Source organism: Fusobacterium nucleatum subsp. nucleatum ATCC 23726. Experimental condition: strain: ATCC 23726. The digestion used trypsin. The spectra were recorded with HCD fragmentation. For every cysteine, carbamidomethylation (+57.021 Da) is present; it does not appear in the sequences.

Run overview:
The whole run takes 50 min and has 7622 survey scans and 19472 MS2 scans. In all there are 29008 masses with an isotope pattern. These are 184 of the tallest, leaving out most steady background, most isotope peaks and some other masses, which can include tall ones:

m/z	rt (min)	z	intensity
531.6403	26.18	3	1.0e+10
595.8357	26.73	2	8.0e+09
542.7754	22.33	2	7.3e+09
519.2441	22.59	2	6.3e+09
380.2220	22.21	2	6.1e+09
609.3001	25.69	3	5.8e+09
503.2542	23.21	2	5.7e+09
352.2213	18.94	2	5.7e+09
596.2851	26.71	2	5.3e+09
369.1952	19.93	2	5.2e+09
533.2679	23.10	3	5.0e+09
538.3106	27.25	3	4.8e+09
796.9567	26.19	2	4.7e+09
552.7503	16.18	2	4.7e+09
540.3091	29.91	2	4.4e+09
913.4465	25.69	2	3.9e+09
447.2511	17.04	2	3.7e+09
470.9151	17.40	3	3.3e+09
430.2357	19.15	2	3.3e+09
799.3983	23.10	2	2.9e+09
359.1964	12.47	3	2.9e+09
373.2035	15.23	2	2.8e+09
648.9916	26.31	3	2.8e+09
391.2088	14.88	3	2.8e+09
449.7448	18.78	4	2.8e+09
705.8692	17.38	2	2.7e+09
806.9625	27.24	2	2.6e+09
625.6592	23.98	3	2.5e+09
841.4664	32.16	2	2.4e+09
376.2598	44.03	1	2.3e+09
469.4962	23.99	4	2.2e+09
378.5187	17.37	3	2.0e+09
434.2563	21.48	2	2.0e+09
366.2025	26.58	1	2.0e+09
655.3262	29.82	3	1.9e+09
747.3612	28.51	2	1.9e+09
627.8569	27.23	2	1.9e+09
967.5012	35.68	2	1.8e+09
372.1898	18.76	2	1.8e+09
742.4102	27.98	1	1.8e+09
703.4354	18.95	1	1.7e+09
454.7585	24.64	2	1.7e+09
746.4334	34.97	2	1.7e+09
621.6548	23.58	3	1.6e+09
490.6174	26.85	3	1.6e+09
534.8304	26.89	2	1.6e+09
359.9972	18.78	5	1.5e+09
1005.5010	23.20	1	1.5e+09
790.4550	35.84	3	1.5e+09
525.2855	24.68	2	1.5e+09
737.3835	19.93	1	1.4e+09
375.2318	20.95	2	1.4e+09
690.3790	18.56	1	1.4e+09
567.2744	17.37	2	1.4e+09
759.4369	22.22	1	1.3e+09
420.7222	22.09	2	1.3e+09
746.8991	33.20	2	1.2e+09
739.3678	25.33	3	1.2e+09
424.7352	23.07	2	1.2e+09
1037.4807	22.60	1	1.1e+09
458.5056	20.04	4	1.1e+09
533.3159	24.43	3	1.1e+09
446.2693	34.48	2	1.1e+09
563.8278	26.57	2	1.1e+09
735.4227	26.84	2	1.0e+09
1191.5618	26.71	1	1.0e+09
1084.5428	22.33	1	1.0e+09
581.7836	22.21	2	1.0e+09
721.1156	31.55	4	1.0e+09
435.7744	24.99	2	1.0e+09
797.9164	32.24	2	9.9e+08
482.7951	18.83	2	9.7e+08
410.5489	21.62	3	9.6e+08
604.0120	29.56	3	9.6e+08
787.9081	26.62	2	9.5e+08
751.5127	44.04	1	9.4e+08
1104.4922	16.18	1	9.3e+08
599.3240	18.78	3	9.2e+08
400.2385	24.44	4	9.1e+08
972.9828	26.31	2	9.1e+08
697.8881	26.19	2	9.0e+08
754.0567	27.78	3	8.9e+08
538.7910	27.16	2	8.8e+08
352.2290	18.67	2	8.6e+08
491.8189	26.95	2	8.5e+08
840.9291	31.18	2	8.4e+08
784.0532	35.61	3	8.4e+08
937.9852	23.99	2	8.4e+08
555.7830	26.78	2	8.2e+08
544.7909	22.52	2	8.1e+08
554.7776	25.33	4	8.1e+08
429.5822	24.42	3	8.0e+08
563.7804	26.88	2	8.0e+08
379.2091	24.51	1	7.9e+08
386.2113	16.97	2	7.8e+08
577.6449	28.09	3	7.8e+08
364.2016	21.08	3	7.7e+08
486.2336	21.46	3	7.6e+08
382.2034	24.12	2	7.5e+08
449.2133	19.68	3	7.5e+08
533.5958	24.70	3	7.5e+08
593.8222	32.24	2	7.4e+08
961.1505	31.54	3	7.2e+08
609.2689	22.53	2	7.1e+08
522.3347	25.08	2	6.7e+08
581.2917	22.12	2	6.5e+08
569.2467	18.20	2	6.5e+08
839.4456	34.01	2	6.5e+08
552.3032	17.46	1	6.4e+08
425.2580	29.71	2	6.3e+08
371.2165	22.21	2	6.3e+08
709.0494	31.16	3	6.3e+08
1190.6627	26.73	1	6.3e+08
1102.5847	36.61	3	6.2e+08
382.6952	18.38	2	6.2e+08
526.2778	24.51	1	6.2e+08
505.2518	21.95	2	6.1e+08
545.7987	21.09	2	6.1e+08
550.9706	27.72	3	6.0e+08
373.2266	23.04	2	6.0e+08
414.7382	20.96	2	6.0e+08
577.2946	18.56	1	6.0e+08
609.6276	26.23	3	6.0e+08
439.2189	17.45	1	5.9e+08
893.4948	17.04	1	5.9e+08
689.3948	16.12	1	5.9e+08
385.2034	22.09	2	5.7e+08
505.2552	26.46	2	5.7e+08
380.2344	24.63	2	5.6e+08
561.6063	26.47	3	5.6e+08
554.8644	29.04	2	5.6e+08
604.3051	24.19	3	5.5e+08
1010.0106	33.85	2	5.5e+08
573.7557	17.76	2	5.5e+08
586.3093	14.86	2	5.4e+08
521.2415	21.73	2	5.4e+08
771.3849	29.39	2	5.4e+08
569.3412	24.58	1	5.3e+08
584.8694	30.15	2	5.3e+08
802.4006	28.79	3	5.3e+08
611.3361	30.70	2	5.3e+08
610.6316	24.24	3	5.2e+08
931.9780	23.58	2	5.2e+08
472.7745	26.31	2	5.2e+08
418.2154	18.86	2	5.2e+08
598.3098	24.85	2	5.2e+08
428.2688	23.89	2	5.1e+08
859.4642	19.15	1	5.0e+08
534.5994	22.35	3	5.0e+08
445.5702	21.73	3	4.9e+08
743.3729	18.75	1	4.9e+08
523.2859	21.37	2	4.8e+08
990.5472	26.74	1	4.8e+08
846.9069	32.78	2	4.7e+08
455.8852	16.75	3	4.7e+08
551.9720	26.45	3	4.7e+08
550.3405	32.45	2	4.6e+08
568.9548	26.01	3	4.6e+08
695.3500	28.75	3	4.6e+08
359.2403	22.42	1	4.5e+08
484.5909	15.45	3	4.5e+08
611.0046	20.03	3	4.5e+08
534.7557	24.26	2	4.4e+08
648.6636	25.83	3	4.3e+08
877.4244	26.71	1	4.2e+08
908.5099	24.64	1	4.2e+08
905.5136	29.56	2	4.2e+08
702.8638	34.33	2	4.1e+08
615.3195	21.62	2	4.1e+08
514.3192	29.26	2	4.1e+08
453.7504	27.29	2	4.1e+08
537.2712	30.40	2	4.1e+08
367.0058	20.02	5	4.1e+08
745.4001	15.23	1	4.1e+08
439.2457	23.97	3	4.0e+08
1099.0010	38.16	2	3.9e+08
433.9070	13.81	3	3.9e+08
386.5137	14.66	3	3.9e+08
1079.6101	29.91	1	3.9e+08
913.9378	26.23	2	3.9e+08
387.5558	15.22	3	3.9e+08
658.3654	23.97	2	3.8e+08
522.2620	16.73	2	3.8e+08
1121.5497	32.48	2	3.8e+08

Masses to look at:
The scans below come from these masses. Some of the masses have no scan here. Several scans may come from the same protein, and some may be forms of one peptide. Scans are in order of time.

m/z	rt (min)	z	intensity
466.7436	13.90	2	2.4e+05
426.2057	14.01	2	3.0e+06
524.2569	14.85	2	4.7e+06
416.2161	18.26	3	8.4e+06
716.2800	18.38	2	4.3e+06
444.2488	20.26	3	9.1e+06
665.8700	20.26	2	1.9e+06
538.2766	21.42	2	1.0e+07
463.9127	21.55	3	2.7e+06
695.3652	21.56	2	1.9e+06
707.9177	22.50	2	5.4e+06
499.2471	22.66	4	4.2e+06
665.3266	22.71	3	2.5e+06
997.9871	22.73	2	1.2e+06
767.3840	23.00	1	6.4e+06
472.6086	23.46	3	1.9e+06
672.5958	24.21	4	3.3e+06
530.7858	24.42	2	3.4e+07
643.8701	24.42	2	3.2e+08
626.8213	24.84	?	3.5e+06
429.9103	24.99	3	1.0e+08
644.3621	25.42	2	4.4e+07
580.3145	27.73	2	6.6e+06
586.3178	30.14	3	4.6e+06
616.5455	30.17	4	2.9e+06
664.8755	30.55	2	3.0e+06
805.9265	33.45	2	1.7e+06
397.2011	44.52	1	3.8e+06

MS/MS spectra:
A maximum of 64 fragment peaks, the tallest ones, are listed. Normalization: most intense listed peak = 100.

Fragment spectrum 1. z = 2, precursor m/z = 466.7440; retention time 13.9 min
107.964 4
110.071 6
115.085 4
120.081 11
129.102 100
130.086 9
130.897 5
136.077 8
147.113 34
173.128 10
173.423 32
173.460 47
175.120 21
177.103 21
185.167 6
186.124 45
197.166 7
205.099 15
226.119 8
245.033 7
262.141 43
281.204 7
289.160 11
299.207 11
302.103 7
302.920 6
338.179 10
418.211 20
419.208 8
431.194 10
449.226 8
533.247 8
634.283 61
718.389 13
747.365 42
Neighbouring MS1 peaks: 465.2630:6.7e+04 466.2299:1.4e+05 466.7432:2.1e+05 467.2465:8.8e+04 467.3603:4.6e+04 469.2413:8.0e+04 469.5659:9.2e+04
Assignments:
- 175.120: y1
- 186.124: b2
- 289.160: y2
- 299.207: b3
- 418.211: y3
- 634.283: y5
- 747.365: y6
Match: GKITDENR
Confidence: 98%
Also possible: nothing close

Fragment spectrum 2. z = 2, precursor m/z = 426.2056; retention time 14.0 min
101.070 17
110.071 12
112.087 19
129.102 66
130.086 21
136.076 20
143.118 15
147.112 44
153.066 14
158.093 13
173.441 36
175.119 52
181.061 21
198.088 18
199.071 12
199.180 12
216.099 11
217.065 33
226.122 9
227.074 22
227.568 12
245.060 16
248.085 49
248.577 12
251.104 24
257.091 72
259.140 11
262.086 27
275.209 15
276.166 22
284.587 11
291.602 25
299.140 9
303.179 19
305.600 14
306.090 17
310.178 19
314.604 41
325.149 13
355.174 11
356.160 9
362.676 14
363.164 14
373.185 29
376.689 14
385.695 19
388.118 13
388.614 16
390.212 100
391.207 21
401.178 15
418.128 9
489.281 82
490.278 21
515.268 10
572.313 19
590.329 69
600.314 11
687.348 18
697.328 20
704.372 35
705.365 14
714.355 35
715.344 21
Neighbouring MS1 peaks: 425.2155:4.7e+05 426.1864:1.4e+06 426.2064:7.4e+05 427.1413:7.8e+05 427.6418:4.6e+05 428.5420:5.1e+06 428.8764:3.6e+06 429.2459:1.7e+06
Assignments:
- 112.087: R-NH3 immonium
- 158.093: y1-NH3
- 175.119: y1
- 198.088: b2-CH4SO
- 245.060: b2-NH3
- 259.140: y2-NH3
- 262.086: b2
- 276.166: y2
- 373.185: y3-NH3
- 390.212: y3
- 489.281: y4
- 572.313: y5-H2O
- 590.329: y5
- 687.348: y6-NH3
- 704.372: y6
Match: M[+15.9949]NTVNTR
Confidence: 99%
Also possible: nothing close

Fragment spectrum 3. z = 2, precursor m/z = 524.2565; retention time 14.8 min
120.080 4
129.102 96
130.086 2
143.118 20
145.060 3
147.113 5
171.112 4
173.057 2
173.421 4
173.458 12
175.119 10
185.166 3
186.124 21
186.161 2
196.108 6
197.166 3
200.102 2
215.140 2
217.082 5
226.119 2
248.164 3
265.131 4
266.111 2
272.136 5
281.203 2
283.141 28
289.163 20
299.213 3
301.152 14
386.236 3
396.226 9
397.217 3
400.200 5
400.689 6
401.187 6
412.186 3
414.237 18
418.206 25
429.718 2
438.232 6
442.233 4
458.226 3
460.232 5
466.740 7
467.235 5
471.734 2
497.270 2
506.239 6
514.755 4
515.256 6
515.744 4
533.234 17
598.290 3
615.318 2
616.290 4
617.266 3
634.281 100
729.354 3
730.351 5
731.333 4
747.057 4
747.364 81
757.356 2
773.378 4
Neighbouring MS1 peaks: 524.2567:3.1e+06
Relative to scan 1, the neutral mass is about 115.02 Da heavier. Shared peaks include that scan's y1, y2, y3, y5 and y6. Moved by the same mass: that scan's b2 to 301.152 (b3 here), b3 to 414.237 (b4 here).
Assignments:
- 145.060: a2
- 173.057: b2
- 175.119: y1
- 186.124: int(GK)
- 215.140: int(IT)
- 217.082: int(TD)
- 272.136: y2-NH3
- 283.141: b3-H2O
- 289.163: y2
- 301.152: b3
- 396.226: b4-H2O
- 400.200: y3-H2O
- 414.237: b4
- 418.206: y3
- 429.718: y7-NH3²⁺
- 438.232: y7²⁺
- 466.740: y8²⁺
- 497.270: b5-H2O
- 515.256: parent-H2O²⁺
- 515.744: parent-NH3²⁺
- 533.234: y4
- 634.281: y5
- 729.354: y6-H2O
- 747.364: y6
Match: DGKITDENR
Confidence: 99%
Also possible: nothing close

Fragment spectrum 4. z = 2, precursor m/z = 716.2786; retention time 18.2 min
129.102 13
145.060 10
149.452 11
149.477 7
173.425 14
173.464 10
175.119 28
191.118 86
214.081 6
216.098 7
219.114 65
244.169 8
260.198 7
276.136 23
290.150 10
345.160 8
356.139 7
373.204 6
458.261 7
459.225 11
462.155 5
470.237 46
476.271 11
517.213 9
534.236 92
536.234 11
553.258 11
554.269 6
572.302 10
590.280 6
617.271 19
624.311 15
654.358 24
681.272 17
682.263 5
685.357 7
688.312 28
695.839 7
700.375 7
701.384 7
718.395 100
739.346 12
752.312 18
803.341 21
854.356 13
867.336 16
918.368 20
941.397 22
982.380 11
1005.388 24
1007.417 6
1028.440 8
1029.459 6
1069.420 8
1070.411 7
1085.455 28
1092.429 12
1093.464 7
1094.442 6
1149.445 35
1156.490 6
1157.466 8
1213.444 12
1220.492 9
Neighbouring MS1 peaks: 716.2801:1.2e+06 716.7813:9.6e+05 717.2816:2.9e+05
Assignments:
- 175.119: y1
- 191.118: a2
- 216.098: int(AGS)
- 219.114: b2
- 276.136: b3
- 290.150: y2
- 345.160: b4-H2O
- 470.237: y4-CH4SO
- 517.213: y4-NH3
- 534.236: y4
- 617.271: y5-CH4SO
- 681.272: y5
- 688.312: y6-CH4SO
- 752.312: y6
- 803.341: y7-CH4SO
- 867.336: y7
- 918.368: y8-CH4SO
- 982.380: y8
- 1092.429: y10-CH4SO
- 1149.445: y11-CH4SO
- 1213.444: y11
- 1220.492: y12-CH4SO
Match: FAGSSDDAM[+15.9949]PM[+15.9949]DR
Confidence: 99%
Also possible: nothing close

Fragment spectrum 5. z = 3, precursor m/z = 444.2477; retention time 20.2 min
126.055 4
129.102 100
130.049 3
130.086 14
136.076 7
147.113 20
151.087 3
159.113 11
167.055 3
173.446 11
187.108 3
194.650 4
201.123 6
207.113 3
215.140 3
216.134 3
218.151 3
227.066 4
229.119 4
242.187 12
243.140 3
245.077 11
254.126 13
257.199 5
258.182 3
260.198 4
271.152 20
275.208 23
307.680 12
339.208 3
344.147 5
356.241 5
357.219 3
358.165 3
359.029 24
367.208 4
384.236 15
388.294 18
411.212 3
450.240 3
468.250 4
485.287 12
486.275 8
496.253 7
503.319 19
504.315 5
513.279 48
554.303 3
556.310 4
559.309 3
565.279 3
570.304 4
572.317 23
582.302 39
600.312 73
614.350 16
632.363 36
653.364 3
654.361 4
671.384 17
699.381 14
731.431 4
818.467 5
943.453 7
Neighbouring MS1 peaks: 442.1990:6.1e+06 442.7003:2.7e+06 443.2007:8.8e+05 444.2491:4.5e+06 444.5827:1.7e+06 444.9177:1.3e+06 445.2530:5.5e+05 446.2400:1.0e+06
Assignments:
- 129.102: y1-H2O
- 130.086: y1-NH3
- 147.113: y1
- 159.113: int(SV-CO)
- 187.108: int(SV)
- 194.650: y3²⁺
- 201.123: int(VE-CO)
- 227.066: int(ED-H2O)
- 229.119: int(VE)
- 242.187: int(LK)
- 245.077: int(ED)
- 254.126: b2-NH3
- 257.199: y2-H2O
- 258.182: y2-NH3
- 271.152: b2
- 275.208: y2
- 307.680: y5-H2O²⁺
- 344.147: int(VED)
- 356.241: a3
- 358.165: int(EDL)
- 367.208: b3-NH3
- 384.236: b3
- 388.294: y3
- 485.287: a4
- 496.253: b4-NH3
- 503.319: y4
- 513.279: b4
- 572.317: a5
- 582.302: b5-H2O
- 600.312: b5
- 614.350: y5-H2O
- 632.363: y5
- 671.384: a6
- 699.381: b6
- 731.431: y6
- 818.467: y7
- 943.453: b8
Match: NRLESVEDLKK
Confidence: 99%
Also possible: nothing close

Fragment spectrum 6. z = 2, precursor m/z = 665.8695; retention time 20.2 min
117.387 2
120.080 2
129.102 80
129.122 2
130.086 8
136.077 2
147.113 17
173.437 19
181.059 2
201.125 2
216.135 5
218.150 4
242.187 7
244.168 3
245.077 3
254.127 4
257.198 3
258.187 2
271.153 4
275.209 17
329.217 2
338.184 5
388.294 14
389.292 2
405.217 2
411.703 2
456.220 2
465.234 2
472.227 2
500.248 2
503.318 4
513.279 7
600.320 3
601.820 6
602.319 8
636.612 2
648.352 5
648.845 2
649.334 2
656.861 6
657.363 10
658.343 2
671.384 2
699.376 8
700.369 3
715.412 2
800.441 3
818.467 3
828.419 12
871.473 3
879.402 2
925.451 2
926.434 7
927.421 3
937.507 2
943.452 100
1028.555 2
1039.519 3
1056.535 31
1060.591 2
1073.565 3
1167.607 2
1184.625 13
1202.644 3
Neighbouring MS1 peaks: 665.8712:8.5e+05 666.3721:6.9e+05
The same neutral mass as scan 5, in a different charge state and at about the same time. Shared peaks include that scan's b5, b6, b8, y1, y2, y3, y4 and y7.
Assignments:
- 129.102: y1-H2O
- 130.086: y1-NH3
- 147.113: y1
- 242.187: int(LK)
- 245.077: int(ED)
- 254.127: b2-NH3
- 257.198: y2-H2O
- 271.153: b2
- 275.209: y2
- 388.294: y3
- 472.227: b8²⁺
- 503.318: y4
- 513.279: b4
- 600.320: b5
- 656.861: parent-H2O²⁺
- 657.363: parent-NH3²⁺
- 671.384: a6
- 699.376: b6
- 800.441: y7-H2O
- 818.467: y7
- 828.419: b7
- 925.451: b8-H2O
- 926.434: b8-NH3
- 943.452: b8
- 1039.519: b9-NH3
- 1056.535: b9
- 1060.591: y9
- 1167.607: b10-NH3
- 1184.625: b10
Match: NRLESVEDLKK
Confidence: 99%
Also possible: nothing close

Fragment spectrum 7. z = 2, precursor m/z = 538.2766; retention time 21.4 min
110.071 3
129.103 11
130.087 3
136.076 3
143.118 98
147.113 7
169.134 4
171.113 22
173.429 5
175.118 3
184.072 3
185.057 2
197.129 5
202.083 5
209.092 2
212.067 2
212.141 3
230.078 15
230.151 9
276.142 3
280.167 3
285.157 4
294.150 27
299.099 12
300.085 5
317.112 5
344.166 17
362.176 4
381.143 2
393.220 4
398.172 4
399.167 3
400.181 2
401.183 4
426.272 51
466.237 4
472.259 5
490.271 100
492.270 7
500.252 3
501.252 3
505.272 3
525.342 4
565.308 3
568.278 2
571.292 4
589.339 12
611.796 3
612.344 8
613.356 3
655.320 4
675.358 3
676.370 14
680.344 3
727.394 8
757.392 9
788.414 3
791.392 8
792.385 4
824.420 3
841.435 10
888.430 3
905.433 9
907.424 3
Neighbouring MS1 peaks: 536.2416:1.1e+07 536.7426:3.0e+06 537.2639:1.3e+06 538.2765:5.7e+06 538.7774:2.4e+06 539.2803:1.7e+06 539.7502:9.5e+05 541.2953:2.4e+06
Assignments:
- 129.103: y1-H2O
- 130.087: y1-NH3
- 143.118: a2
- 147.113: y1
- 169.134: int(VP-CO)
- 171.113: b2
- 197.129: int(VP)
- 202.083: int(ND-CO)
- 230.078: int(ND)
- 230.151: y2-CH4SO
- 285.157: b3
- 294.150: y2
- 299.099: int(NDS-H2O)
- 317.112: int(NDS)
- 344.166: int(PVM[+15.9949])
- 393.220: y3
- 400.181: b4
- 426.272: y4-CH4SO
- 472.259: y4-H2O
- 490.271: y4
- 501.252: y9-NH3²⁺
- 525.342: y5-CH4SO
- 568.278: b6-H2O
- 589.339: y5
- 676.370: y6
- 791.392: y7
- 905.433: y8
Match: GINDSVPVM[+15.9949]K
Confidence: 99%
Also possible: nothing close

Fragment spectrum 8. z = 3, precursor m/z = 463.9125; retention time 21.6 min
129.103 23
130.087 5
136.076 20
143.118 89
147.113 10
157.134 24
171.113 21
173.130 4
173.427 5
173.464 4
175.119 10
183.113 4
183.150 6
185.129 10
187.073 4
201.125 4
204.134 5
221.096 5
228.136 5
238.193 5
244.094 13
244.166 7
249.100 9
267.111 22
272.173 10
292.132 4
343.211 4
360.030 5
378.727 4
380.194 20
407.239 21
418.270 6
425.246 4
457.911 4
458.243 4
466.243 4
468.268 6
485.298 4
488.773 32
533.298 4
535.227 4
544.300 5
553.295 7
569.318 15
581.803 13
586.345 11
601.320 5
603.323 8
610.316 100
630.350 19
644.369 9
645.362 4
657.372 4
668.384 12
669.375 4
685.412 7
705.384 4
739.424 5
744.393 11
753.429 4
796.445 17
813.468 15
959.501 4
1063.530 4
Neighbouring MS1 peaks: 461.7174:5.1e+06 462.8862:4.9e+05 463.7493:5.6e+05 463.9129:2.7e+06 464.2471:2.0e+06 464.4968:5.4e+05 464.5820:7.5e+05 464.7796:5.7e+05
Assignments:
- 136.076: Y immonium
- 143.118: a2
- 171.113: b2
- 173.130: int(VT-CO)
- 175.119: y1
- 183.113: int(VT-H2O)
- 187.073: int(GE)
- 201.125: int(VT)
- 228.136: b3
- 244.094: int(GGE)
- 272.173: y2
- 292.132: int(YGA)
- 343.211: y6²⁺
- 378.727: y7²⁺
- 407.239: y8²⁺
- 457.911: parent-H2O³⁺
- 458.243: parent-NH3³⁺
- 468.268: y4-NH3
- 485.298: y4
- 488.773: y9²⁺
- 553.295: y10²⁺
- 569.318: y5-NH3
- 581.803: y11²⁺
- 586.345: y5
- 610.316: y12²⁺
- 668.384: y6-NH3
- 685.412: y6
- 739.424: y7-NH3
- 796.445: y8-NH3
- 813.468: y8
- 959.501: y9-NH3
Match: GIGGEYGAVTGRPR
Confidence: 99%
Also possible: nothing close

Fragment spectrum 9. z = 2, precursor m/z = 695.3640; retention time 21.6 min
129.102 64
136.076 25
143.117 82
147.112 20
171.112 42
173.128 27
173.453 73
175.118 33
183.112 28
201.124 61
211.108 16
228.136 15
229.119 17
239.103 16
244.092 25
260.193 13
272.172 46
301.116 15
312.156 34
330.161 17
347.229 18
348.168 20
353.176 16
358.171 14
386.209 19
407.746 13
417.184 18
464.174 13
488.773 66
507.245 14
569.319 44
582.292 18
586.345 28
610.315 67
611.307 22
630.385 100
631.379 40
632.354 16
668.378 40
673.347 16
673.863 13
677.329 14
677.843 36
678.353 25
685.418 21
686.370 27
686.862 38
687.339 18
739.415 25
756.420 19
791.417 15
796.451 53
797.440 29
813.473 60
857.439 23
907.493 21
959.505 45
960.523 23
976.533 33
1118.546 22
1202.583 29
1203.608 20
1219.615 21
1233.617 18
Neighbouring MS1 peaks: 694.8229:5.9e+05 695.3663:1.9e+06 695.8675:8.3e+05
The same neutral mass as scan 8, in a different charge state and at about the same time. Recurring here: that scan's b3, y1, y2, y5, y6, y8, y9²⁺ and y12²⁺.
Assignments:
- 136.076: Y immonium
- 143.117: a2
- 171.112: b2
- 173.128: int(VT-CO)
- 175.118: y1
- 183.112: int(VT-H2O)
- 201.124: int(VT)
- 228.136: b3
- 244.092: int(GGE)
- 272.172: y2
- 488.773: y9²⁺
- 569.319: y5-NH3
- 586.345: y5
- 610.315: y12²⁺
- 668.378: y6-NH3
- 685.418: y6
- 686.370: parent-H2O²⁺
- 686.862: parent-NH3²⁺
- 739.415: y7-NH3
- 796.451: y8-NH3
- 813.473: y8
- 959.505: y9-NH3
- 976.533: y9
- 1118.546: b12
- 1202.583: y12-NH3
- 1219.615: y12
Match: GIGGEYGAVTGRPR
Confidence: 99%
Also possible: nothing close

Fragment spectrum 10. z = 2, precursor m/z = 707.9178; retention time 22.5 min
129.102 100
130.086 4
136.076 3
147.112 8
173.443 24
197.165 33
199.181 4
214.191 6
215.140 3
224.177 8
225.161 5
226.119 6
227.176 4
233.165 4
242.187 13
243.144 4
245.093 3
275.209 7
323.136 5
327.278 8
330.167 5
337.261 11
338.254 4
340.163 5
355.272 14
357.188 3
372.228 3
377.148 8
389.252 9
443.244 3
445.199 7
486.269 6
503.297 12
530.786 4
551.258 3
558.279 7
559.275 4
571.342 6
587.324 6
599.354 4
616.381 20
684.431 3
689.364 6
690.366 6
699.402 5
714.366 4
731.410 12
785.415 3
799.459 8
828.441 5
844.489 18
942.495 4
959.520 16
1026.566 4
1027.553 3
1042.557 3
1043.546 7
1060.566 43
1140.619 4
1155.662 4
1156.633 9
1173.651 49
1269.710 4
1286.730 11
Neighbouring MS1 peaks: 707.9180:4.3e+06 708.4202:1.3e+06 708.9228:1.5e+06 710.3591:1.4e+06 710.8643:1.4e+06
Assignments:
- 129.102: y1-H2O
- 130.086: y1-NH3
- 147.112: y1
- 199.181: int(II-CO)
- 214.191: a2
- 215.140: int(IT)
- 224.177: b2-H2O
- 225.161: b2-NH3
- 227.176: int(II)
- 242.187: b2
- 243.144: int(NK)
- 275.209: y2
- 327.278: a3
- 330.167: int(ITD)
- 337.261: b3-H2O
- 355.272: b3
- 357.188: int(NNK)
- 372.228: y3-NH3
- 389.252: y3
- 486.269: y4-NH3
- 503.297: y4
- 530.786: y9²⁺
- 571.342: b5
- 587.324: y10²⁺
- 599.354: y5-NH3
- 616.381: y5
- 684.431: b6
- 699.402: parent-NH3²⁺
- 731.410: y6
- 799.459: b7
- 844.489: y7
- 942.495: y8-NH3
- 959.520: y8
- 1042.557: y9-H2O
- 1043.546: y9-NH3
- 1060.566: y9
- 1140.619: b10
- 1156.633: y10-NH3
- 1173.651: y10
- 1269.710: y11-NH3
- 1286.730: y11
Match: KIITDLDLNNKK
Confidence: 50%
Also possible: KLITDLDLNNKK (prob. 50%)
The I/L forms fit the peaks equally well.

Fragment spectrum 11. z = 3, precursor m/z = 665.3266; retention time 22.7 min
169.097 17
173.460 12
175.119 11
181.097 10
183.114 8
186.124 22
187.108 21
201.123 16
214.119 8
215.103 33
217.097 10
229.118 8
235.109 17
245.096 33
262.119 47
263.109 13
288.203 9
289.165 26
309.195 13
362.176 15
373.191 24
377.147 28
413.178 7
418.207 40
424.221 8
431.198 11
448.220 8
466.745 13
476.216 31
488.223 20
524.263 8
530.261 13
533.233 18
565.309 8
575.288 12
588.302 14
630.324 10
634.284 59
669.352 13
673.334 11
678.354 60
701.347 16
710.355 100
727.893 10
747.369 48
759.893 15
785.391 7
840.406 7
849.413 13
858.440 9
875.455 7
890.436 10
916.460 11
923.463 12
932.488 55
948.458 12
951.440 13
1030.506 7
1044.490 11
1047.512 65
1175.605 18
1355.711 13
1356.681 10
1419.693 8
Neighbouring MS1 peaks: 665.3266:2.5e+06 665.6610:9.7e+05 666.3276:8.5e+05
Relative to scan 3, the neutral mass is about 946.46 Da heavier. Shared peaks include that scan's y1, y2, y3, y4, y5, y6 and y8²⁺.
Assignments:
- 175.119: y1
- 186.124: int(GK)
- 187.108: a2
- 214.119: int(NV)
- 215.103: b2
- 245.096: int(PM[+15.9949])
- 262.119: int(FN)
- 289.165: y2
- 362.176: b3
- 373.191: int(PM[+15.9949]K)
- 377.147: int(DFN)
- 418.207: y3
- 448.220: a4
- 466.745: y8²⁺
- 476.216: b4
- 488.223: int(PM[+15.9949]KD)
- 524.263: y9²⁺
- 533.233: y4
- 575.288: b5
- 588.302: y10²⁺
- 634.284: y5
- 673.334: int(PM[+15.9949]KDGK)
- 678.354: y12-CH4SO²⁺
- 701.347: y12-H2O²⁺
- 710.355: y12²⁺
- 747.369: y6
- 759.893: y13²⁺
- 858.440: y7-NH3
- 875.455: y7
- 890.436: y15²⁺
- 932.488: y8
- 1044.490: b9-H2O
- 1047.512: y9
- 1175.605: y10
- 1419.693: y12
Match: VDFNVPM[+15.9949]KDGKITDENR
Confidence: 99%
Also possible: nothing close

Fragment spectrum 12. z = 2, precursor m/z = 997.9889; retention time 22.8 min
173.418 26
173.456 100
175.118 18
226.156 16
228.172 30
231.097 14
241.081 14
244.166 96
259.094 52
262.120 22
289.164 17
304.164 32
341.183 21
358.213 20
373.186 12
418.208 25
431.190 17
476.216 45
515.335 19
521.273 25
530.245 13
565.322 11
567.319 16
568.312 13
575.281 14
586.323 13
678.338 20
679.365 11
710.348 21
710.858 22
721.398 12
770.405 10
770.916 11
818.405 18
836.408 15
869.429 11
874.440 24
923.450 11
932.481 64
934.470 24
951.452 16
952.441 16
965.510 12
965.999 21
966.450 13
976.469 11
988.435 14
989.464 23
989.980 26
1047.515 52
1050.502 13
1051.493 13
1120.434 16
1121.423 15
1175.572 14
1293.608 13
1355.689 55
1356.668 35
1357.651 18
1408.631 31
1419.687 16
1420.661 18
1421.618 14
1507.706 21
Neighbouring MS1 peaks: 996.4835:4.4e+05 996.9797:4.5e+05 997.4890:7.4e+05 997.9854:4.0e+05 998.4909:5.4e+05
Assignments:
- 175.118: y1
- 289.164: y2
- 418.208: y3
- 476.216: b4
- 575.281: b5
- 710.348: y12²⁺
- 932.481: y8
- 1047.515: y9
- 1355.689: y12-CH4SO
- 1419.687: y12
Match: VDFNVPM[+15.9949]KDGKITDENR as its M+1 isotope
Confidence: 85%
Also possible: nothing close

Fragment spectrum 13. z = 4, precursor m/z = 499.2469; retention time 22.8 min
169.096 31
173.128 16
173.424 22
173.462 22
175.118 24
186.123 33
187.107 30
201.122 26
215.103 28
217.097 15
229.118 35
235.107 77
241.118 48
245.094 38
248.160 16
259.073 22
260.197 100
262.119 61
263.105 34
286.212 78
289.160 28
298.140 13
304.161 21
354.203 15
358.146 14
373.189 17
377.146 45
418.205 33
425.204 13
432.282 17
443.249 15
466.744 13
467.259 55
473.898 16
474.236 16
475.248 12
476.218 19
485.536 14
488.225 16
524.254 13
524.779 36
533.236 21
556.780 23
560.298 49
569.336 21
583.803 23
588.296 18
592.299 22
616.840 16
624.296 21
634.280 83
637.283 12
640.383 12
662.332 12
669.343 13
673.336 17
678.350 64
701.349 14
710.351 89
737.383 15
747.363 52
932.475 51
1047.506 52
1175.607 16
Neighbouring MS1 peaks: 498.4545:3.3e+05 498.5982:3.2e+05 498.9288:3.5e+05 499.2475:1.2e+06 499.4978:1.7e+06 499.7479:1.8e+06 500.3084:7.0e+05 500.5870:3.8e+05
The same neutral mass as scan 11, at another charge and at about the same time. The peaks in common include that scan's y6, y8, y8²⁺, y9, y9²⁺, y10, y10²⁺ and y12²⁺.
Assignments:
- 175.118: y1
- 187.107: a2
- 215.103: b2
- 289.160: y2
- 373.189: int(PM[+15.9949]K)
- 377.146: int(DFN)
- 418.205: y3
- 466.744: y8²⁺
- 473.898: y12³⁺
- 474.236: b8²⁺
- 476.218: b4
- 524.254: y9²⁺
- 533.236: y4
- 588.296: y10²⁺
- 624.296: b11²⁺
- 634.280: y5
- 673.336: int(PM[+15.9949]KDGK)
- 678.350: y12-CH4SO²⁺
- 701.349: y12-H2O²⁺
- 710.351: y12²⁺
- 747.363: y6
- 932.475: y8
- 1047.506: y9
- 1175.607: y10
Match: VDFNVPM[+15.9949]KDGKITDENR
Confidence: 99%
Also possible: nothing close

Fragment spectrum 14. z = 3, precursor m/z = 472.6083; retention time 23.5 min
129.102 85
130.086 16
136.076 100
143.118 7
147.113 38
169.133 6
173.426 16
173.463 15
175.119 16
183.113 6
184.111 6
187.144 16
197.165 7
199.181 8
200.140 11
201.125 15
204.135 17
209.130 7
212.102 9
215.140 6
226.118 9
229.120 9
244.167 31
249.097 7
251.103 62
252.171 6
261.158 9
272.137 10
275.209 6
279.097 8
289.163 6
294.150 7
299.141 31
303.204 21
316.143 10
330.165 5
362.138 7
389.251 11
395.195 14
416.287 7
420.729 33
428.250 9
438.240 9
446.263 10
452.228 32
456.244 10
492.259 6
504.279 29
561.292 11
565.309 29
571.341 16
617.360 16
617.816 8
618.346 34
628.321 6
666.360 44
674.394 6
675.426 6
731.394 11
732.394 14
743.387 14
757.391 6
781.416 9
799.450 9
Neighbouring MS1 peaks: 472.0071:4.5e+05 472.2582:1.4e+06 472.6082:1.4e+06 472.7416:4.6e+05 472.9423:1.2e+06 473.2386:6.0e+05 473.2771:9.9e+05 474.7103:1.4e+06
Assignments:
- 129.102: y1-H2O
- 130.086: y1-NH3
- 147.113: y1
- 169.133: b3-H2O²⁺
- 275.209: y2
- 389.251: y3
- 504.279: y4
- 571.341: b5
- 617.360: y5
- 732.394: y6
- 799.450: b7
Match: KIITDLDLN[+0.9840]NKK
Confidence: 45%
Also possible: KLITDLDLN[+0.9840]NKK (prob. 45%); KIITDLDLNN[+0.9840]KK (prob. 5%)

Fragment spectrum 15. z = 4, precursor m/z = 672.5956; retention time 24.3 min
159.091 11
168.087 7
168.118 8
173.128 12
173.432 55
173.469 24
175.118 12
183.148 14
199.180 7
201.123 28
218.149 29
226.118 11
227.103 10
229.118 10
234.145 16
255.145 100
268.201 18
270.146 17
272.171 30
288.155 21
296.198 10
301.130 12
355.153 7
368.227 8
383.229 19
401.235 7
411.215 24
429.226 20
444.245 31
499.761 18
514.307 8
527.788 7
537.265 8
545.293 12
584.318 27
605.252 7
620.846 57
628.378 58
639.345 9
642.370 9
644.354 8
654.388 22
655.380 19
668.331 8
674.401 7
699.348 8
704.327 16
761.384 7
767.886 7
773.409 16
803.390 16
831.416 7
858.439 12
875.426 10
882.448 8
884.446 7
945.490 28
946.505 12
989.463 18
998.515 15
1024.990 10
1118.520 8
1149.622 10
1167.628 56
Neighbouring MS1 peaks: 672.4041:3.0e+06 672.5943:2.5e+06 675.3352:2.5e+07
Assignments:
- 159.091: W immonium
- 201.123: y2-NH3
- 218.149: y2
- 411.215: b3-H2O
- 429.226: b3
- 444.245: y4
- 499.761: y9²⁺
- 545.293: y5
- 644.354: y6
- 767.886: b12-NH3²⁺
- 773.409: y7
- 884.446: y8-NH3
- 998.515: y9
Match: KYHPIWLNTHFNHPQEVTPEAK as its M+1 isotope
Confidence: 85%
Also possible: nothing close

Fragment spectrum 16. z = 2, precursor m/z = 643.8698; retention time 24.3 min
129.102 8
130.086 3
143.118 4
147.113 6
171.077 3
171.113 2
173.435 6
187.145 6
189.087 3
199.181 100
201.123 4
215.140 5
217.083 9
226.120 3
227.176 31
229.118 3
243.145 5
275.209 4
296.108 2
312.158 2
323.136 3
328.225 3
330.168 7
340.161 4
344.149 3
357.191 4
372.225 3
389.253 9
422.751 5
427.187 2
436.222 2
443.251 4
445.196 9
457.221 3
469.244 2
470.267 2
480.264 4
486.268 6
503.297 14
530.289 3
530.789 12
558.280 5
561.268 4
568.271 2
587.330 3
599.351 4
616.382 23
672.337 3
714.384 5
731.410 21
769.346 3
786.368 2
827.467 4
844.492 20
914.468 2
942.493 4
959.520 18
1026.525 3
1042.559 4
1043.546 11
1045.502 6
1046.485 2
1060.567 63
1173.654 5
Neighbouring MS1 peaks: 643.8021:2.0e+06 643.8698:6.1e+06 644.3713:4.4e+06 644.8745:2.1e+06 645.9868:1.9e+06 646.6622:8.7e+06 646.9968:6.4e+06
Assignments:
- 129.102: y1-H2O
- 130.086: y1-NH3
- 147.113: y1
- 187.145: int(IT-CO)
- 189.087: int(TD-CO)
- 199.181: a2
- 201.123: int(DL-CO)
- 215.140: int(IT)
- 217.083: int(TD)
- 227.176: b2
- 229.118: int(DL)
- 243.145: int(NK)
- 275.209: y2
- 312.158: int(ITD-H2O)
- 328.225: b3
- 330.168: int(ITD)
- 344.149: int(DLD)
- 357.191: int(NNK)
- 372.225: y3-NH3
- 389.253: y3
- 422.751: y7²⁺
- 443.251: b4
- 445.196: int(TDLD)
- 480.264: y8²⁺
- 486.268: y4-NH3
- 503.297: y4
- 530.789: y9²⁺
- 587.330: y10²⁺
- 599.351: y5-NH3
- 616.382: y5
- 714.384: y6-NH3
- 731.410: y6
- 827.467: y7-NH3
- 844.492: y7
- 942.493: y8-NH3
- 959.520: y8
- 1042.559: y9-H2O
- 1043.546: y9-NH3
- 1060.567: y9
- 1173.654: y10
Match: IITDLDLNNKK
Confidence: 50%
Also possible: LITDLDLNNKK (prob. 50%)
The I/L forms fit the peaks equally well.

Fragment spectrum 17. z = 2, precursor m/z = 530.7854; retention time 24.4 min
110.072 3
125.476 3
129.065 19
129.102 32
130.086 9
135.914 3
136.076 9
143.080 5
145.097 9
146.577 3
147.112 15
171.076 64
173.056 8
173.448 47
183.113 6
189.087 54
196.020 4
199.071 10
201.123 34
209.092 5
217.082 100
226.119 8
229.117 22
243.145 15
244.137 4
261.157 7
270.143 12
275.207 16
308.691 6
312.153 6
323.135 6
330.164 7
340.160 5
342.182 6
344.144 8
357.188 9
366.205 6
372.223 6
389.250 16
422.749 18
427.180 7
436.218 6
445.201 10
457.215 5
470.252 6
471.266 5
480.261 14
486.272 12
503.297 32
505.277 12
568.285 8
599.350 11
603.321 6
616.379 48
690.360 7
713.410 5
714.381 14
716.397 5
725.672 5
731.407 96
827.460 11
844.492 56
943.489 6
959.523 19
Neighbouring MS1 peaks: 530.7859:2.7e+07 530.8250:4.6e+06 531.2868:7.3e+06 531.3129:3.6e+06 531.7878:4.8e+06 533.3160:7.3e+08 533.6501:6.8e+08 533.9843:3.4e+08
Assignments:
- 129.102: y1-H2O
- 130.086: y1-NH3
- 147.112: y1
- 189.087: a2
- 199.071: b2-H2O
- 201.123: int(DL-CO)
- 217.082: b2
- 229.117: int(DL)
- 243.145: int(NK)
- 275.207: y2
- 308.691: y5²⁺
- 312.153: b3-H2O
- 330.164: b3
- 344.144: int(DLD)
- 357.188: int(NNK)
- 366.205: y6²⁺
- 372.223: y3-NH3
- 389.250: y3
- 422.749: y7²⁺
- 427.180: b4-H2O
- 445.201: b4
- 480.261: y8²⁺
- 486.272: y4-NH3
- 503.297: y4
- 599.350: y5-NH3
- 616.379: y5
- 714.381: y6-NH3
- 731.407: y6
- 827.460: y7-NH3
- 844.492: y7
- 959.523: y8
Match: TDLDLNNKK
Confidence: 99%
Also possible: nothing close

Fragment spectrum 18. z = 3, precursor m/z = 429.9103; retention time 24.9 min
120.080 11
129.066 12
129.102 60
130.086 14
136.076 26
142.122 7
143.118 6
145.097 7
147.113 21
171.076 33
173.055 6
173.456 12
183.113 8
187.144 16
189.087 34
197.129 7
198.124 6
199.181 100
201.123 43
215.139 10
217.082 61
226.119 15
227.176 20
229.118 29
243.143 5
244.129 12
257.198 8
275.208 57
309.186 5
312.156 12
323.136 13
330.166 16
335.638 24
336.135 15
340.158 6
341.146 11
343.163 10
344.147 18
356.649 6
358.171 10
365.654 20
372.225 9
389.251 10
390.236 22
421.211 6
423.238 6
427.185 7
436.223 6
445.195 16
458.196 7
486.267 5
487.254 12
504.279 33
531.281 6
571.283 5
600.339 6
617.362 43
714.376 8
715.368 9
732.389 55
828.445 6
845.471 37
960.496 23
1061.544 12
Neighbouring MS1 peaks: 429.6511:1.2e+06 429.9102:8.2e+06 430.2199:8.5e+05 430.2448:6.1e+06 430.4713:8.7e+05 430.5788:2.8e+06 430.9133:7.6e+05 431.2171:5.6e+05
Assignments:
- 129.102: y1-H2O
- 130.086: y1-NH3
- 147.113: y1
- 187.144: int(IT-CO)
- 189.087: int(TD-CO)
- 197.129: int(IT-H2O)
- 199.181: a2
- 201.123: int(DL-CO)
- 215.139: int(IT)
- 217.082: int(TD)
- 227.176: b2
- 229.118: int(DL)
- 244.129: y4-NH3²⁺
- 257.198: y2-H2O
- 275.208: y2
- 309.186: y5²⁺
- 312.156: int(ITD-H2O)
- 330.166: int(ITD)
- 343.163: int(DLN)
- 344.147: int(DLD)
- 358.171: int(NN[+0.9840]K)
- 372.225: y3-H2O
- 390.236: y3
- 423.238: y7²⁺
- 445.195: int(TDLD)
- 486.267: y4-H2O
- 487.254: y4-NH3
- 504.279: y4
- 531.281: y9²⁺
- 600.339: y5-NH3
- 617.362: y5
- 714.376: y6-H2O
- 715.368: y6-NH3
- 732.389: y6
- 828.445: y7-NH3
- 845.471: y7
- 960.496: y8
- 1061.544: y9
Match: IITDLDLNN[+0.9840]KK
Confidence: 45%
Also possible: LITDLDLNN[+0.9840]KK (prob. 45%); IITDLDLN[+0.9840]NKK (prob. 10%)

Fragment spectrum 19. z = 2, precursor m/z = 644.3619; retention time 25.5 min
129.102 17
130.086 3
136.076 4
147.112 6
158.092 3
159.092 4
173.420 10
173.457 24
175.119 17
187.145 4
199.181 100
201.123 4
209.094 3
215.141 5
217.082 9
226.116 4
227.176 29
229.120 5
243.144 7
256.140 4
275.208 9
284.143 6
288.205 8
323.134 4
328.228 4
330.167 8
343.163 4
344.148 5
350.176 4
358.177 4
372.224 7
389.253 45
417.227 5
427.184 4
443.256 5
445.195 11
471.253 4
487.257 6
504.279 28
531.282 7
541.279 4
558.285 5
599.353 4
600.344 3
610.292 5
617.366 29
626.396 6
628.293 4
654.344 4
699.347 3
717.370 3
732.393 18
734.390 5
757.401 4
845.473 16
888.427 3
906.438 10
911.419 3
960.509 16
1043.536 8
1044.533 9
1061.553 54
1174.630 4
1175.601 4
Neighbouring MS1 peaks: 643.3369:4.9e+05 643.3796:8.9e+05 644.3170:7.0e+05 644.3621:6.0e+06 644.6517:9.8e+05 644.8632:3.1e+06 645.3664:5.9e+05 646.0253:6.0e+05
Assignments:
- 129.102: y1-H2O
- 130.086: y1-NH3
- 147.112: y1
- 187.145: int(IT-CO)
- 199.181: a2
- 201.123: int(DL-CO)
- 215.141: int(IT)
- 217.082: int(TD)
- 227.176: b2
- 229.120: int(DL)
- 275.208: y2
- 328.228: b3
- 330.167: int(ITD)
- 343.163: int(LN[+0.9840]N)
- 344.148: int(DLD)
- 358.177: int(N[+0.9840]NK)
- 372.224: y3-NH3
- 389.253: y3
- 443.256: b4
- 445.195: int(TDLD)
- 487.257: y4-NH3
- 504.279: y4
- 531.282: y9²⁺
- 600.344: y5-NH3
- 617.366: y5
- 732.393: y6
- 845.473: y7
- 960.509: y8
- 1043.536: y9-H2O
- 1044.533: y9-NH3
- 1061.553: y9
- 1174.630: y10
Match: IITDLDLN[+0.9840]NKK
Confidence: 50%
Also possible: LITDLDLN[+0.9840]NKK (prob. 50%)
The I/L forms fit the peaks equally well.

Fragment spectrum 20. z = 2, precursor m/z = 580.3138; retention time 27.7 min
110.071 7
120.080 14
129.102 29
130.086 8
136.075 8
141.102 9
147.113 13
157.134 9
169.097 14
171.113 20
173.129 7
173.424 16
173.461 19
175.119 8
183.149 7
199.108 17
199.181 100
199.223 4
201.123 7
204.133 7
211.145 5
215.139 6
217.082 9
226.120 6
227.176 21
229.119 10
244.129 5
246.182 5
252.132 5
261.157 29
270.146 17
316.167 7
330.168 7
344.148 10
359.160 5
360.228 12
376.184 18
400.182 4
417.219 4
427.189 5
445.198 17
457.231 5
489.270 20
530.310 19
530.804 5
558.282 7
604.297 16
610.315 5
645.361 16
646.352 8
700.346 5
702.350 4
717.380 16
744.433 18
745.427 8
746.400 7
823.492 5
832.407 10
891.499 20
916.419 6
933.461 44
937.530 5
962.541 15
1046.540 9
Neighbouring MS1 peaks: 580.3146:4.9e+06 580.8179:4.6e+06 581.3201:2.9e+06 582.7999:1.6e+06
Assignments:
- 129.102: y1-H2O
- 130.086: y1-NH3
- 147.113: y1
- 199.181: a2
- 201.123: int(DL-CO)
- 215.139: int(IT)
- 217.082: int(TD)
- 227.176: b2
- 229.119: int(DL)
- 244.129: y2-NH3
- 261.157: y2
- 330.168: int(ITD)
- 344.148: int(DLD)
- 359.160: y3-NH3
- 376.184: y3
- 445.198: int(TDLD)
- 457.231: int(DLDL)
- 489.270: y4
- 604.297: y5
- 700.346: y6-NH3
- 717.380: y6
- 832.407: y7
- 933.461: y8
- 1046.540: y9
Match: IITDLDLN[+0.9840]NK
Confidence: 50%
Also possible: LITDLDLN[+0.9840]NK (prob. 50%)
The I/L forms fit the peaks equally well.

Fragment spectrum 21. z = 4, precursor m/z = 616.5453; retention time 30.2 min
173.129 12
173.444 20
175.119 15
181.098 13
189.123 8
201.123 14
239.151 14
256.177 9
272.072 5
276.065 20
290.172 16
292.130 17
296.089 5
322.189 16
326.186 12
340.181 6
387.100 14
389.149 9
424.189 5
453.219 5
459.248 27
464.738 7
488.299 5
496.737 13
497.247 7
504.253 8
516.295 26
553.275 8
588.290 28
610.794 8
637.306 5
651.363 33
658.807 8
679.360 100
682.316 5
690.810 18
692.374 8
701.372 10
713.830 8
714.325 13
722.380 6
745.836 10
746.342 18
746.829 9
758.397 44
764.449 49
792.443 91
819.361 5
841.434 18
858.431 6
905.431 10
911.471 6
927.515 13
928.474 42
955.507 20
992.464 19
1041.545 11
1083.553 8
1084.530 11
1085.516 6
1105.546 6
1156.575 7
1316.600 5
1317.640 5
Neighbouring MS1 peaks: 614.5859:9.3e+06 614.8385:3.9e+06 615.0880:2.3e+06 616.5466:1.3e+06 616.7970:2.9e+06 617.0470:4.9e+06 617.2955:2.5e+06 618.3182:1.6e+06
Assignments:
- 173.129: int(LS-CO)
- 175.119: y1
- 201.123: int(LS)
- 239.151: b2-NH3
- 256.177: b2
- 276.065: int(CD)
- 292.130: int(YQ)
- 322.189: y2
- 340.181: b5²⁺
- 389.149: int(CDL)
- 424.189: int(PYY)
- 453.219: y7²⁺
- 459.248: y3
- 464.738: y8-CH4SO²⁺
- 488.299: a4
- 496.737: y8²⁺
- 516.295: b4
- 553.275: y9²⁺
- 588.290: y4
- 610.794: y10²⁺
- 651.363: a5
- 658.807: y11-CH4SO²⁺
- 679.360: b5
- 690.810: y11²⁺
- 701.372: y5
- 745.836: y12-H2O²⁺
- 746.342: y12-H2O²⁺ isotope
- 758.397: y6
- 764.449: a6
- 792.443: b6
- 841.434: y7-CH4SO
- 905.431: y7
- 927.515: a7
- 955.507: b7
- 992.464: y8
- 1041.545: y9-CH4SO
- 1083.553: b8
- 1105.546: y9
- 1156.575: y10-CH4SO
- 1316.600: y11-CH4SO
Match: VRPYYIYQCDLSM[+15.9949]GLEHFR
Confidence: 99%
Also possible: nothing close

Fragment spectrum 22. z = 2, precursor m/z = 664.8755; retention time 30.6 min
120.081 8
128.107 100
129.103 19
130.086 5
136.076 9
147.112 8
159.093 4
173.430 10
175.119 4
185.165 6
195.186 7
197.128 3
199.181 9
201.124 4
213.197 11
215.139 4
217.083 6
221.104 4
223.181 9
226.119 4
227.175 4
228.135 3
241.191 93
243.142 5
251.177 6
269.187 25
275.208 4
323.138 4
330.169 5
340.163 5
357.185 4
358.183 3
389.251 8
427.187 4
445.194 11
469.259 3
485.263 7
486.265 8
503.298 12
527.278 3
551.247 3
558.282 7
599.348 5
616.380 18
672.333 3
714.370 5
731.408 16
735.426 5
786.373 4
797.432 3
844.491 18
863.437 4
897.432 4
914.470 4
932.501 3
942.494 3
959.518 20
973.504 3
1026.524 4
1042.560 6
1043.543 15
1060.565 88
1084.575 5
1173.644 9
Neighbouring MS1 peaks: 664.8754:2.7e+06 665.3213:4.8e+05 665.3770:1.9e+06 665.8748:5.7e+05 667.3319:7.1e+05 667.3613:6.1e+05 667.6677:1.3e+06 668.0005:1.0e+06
Assignments:
- 128.107: a1
- 129.103: y1-H2O
- 130.086: y1-NH3
- 147.112: y1
- 197.128: int(IT-H2O)
- 215.139: int(IT)
- 217.083: int(TD)
- 228.135: int(LN)
- 241.191: a2
- 251.177: b2-H2O
- 269.187: b2
- 275.208: y2
- 330.169: int(ITD)
- 389.251: y3
- 445.194: int(TDLD)
- 485.263: b4
- 486.265: y4-NH3
- 503.298: y4
- 599.348: y5-NH3
- 616.380: y5
- 731.408: y6
- 844.491: y7
- 942.494: y8-NH3
- 959.518: y8
- 1042.560: y9-H2O
- 1043.543: y9-NH3
- 1060.565: y9
- 1173.644: y10
Match: [+42.0106]-IITDLDLNNKK
Confidence: 45%
Also possible: [+42.0106]-LITDLDLNNKK (prob. 45%)
The I/L forms fit the peaks equally well.

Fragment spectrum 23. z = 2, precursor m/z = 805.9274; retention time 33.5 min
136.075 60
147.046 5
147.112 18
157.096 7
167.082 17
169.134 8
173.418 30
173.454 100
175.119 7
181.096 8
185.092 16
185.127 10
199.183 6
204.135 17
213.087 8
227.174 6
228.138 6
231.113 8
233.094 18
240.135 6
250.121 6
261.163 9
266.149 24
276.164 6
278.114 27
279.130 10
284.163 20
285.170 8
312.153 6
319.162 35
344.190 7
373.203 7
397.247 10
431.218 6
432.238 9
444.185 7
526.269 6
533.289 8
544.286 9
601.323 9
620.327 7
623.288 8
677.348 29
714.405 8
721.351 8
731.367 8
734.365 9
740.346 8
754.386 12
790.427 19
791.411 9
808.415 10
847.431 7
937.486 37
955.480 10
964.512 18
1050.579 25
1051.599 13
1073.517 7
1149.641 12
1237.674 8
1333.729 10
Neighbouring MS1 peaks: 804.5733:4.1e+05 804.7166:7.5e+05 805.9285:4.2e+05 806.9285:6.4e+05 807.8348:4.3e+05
Assignments:
- 136.075: Y immonium
- 147.112: y1
- 204.135: y2
- 250.121: a2
- 278.114: b2
- 319.162: y3
- 432.238: y4
- 444.185: b4-H2O
- 533.289: y5
- 620.327: y6
- 677.348: y7
- 790.427: y8
- 937.486: y9
- 1050.579: y10
- 1149.641: y11
- 1333.729: y13
Match: YNPSVIFLGSTIN[+0.9840]GK
Confidence: 70%
Also possible: YNPSVIFLGSTLN[+0.9840]GK (prob. 30%)
The I/L forms fit the peaks equally well.

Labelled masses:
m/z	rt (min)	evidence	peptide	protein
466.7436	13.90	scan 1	GKITDENR	pgk
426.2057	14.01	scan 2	M[+15.9949]NTVNTR	kamA
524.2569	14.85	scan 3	DGKITDENR	pgk
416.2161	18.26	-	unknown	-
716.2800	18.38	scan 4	FAGSSDDAM[+15.9949]PM[+15.9949]DR	kamA
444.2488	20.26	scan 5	NRLESVEDLKK	kamA
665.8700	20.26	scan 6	NRLESVEDLKK	kamA
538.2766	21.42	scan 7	GINDSVPVM[+15.9949]K	kamA
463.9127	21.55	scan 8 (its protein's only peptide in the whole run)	GIGGEYGAVTGRPR	purA (rests on one peptide)
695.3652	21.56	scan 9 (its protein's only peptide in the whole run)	GIGGEYGAVTGRPR	purA (rests on one peptide)
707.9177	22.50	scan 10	KIITDLDLNNKK (I or L uncertain)	pgk
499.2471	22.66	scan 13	VDFNVPM[+15.9949]KDGKITDENR	pgk
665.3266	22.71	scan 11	VDFNVPM[+15.9949]KDGKITDENR	pgk
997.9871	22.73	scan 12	VDFNVPM[+15.9949]KDGKITDENR as its M+1 isotope	pgk
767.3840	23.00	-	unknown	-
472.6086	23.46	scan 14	KIITDLDLN[+0.9840]NKK (site uncertain)	pgk
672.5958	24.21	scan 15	KYHPIWLNTHFNHPQEVTPEAK as its M+1 isotope	kamA
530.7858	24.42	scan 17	TDLDLNNKK	pgk
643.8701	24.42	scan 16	IITDLDLNNKK (I or L uncertain)	pgk
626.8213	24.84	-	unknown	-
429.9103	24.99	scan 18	IITDLDLNN[+0.9840]KK (site uncertain)	pgk
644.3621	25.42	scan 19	IITDLDLN[+0.9840]NKK (I or L uncertain)	pgk
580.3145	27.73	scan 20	IITDLDLN[+0.9840]NK (I or L uncertain)	pgk
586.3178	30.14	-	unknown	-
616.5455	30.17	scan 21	VRPYYIYQCDLSM[+15.9949]GLEHFR	kamA
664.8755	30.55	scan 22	[+42.0106]-IITDLDLNNKK (I or L uncertain)	pgk
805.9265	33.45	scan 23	YNPSVIFLGSTIN[+0.9840]GK (I or L uncertain)	etfA
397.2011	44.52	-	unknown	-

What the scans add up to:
- Scans 1, 3, 10, 11, 12, 13, 14, 16, 17, 18, 19, 20 and 22: 7 peptides of Phosphoglycerate kinase (pgk, Q8RFN7). These scans cover residues 3-14 and 19-35 of its 398 residues.
- Scans 2, 4, 5, 6, 7, 15 and 21: 6 peptides of L-lysine 2,3-aminomutase (kamA, Q8RHX4). These scans cover residues 1-7, 28-38, 139-151, 223-244, 266-275 and 286-304 of its 425 residues.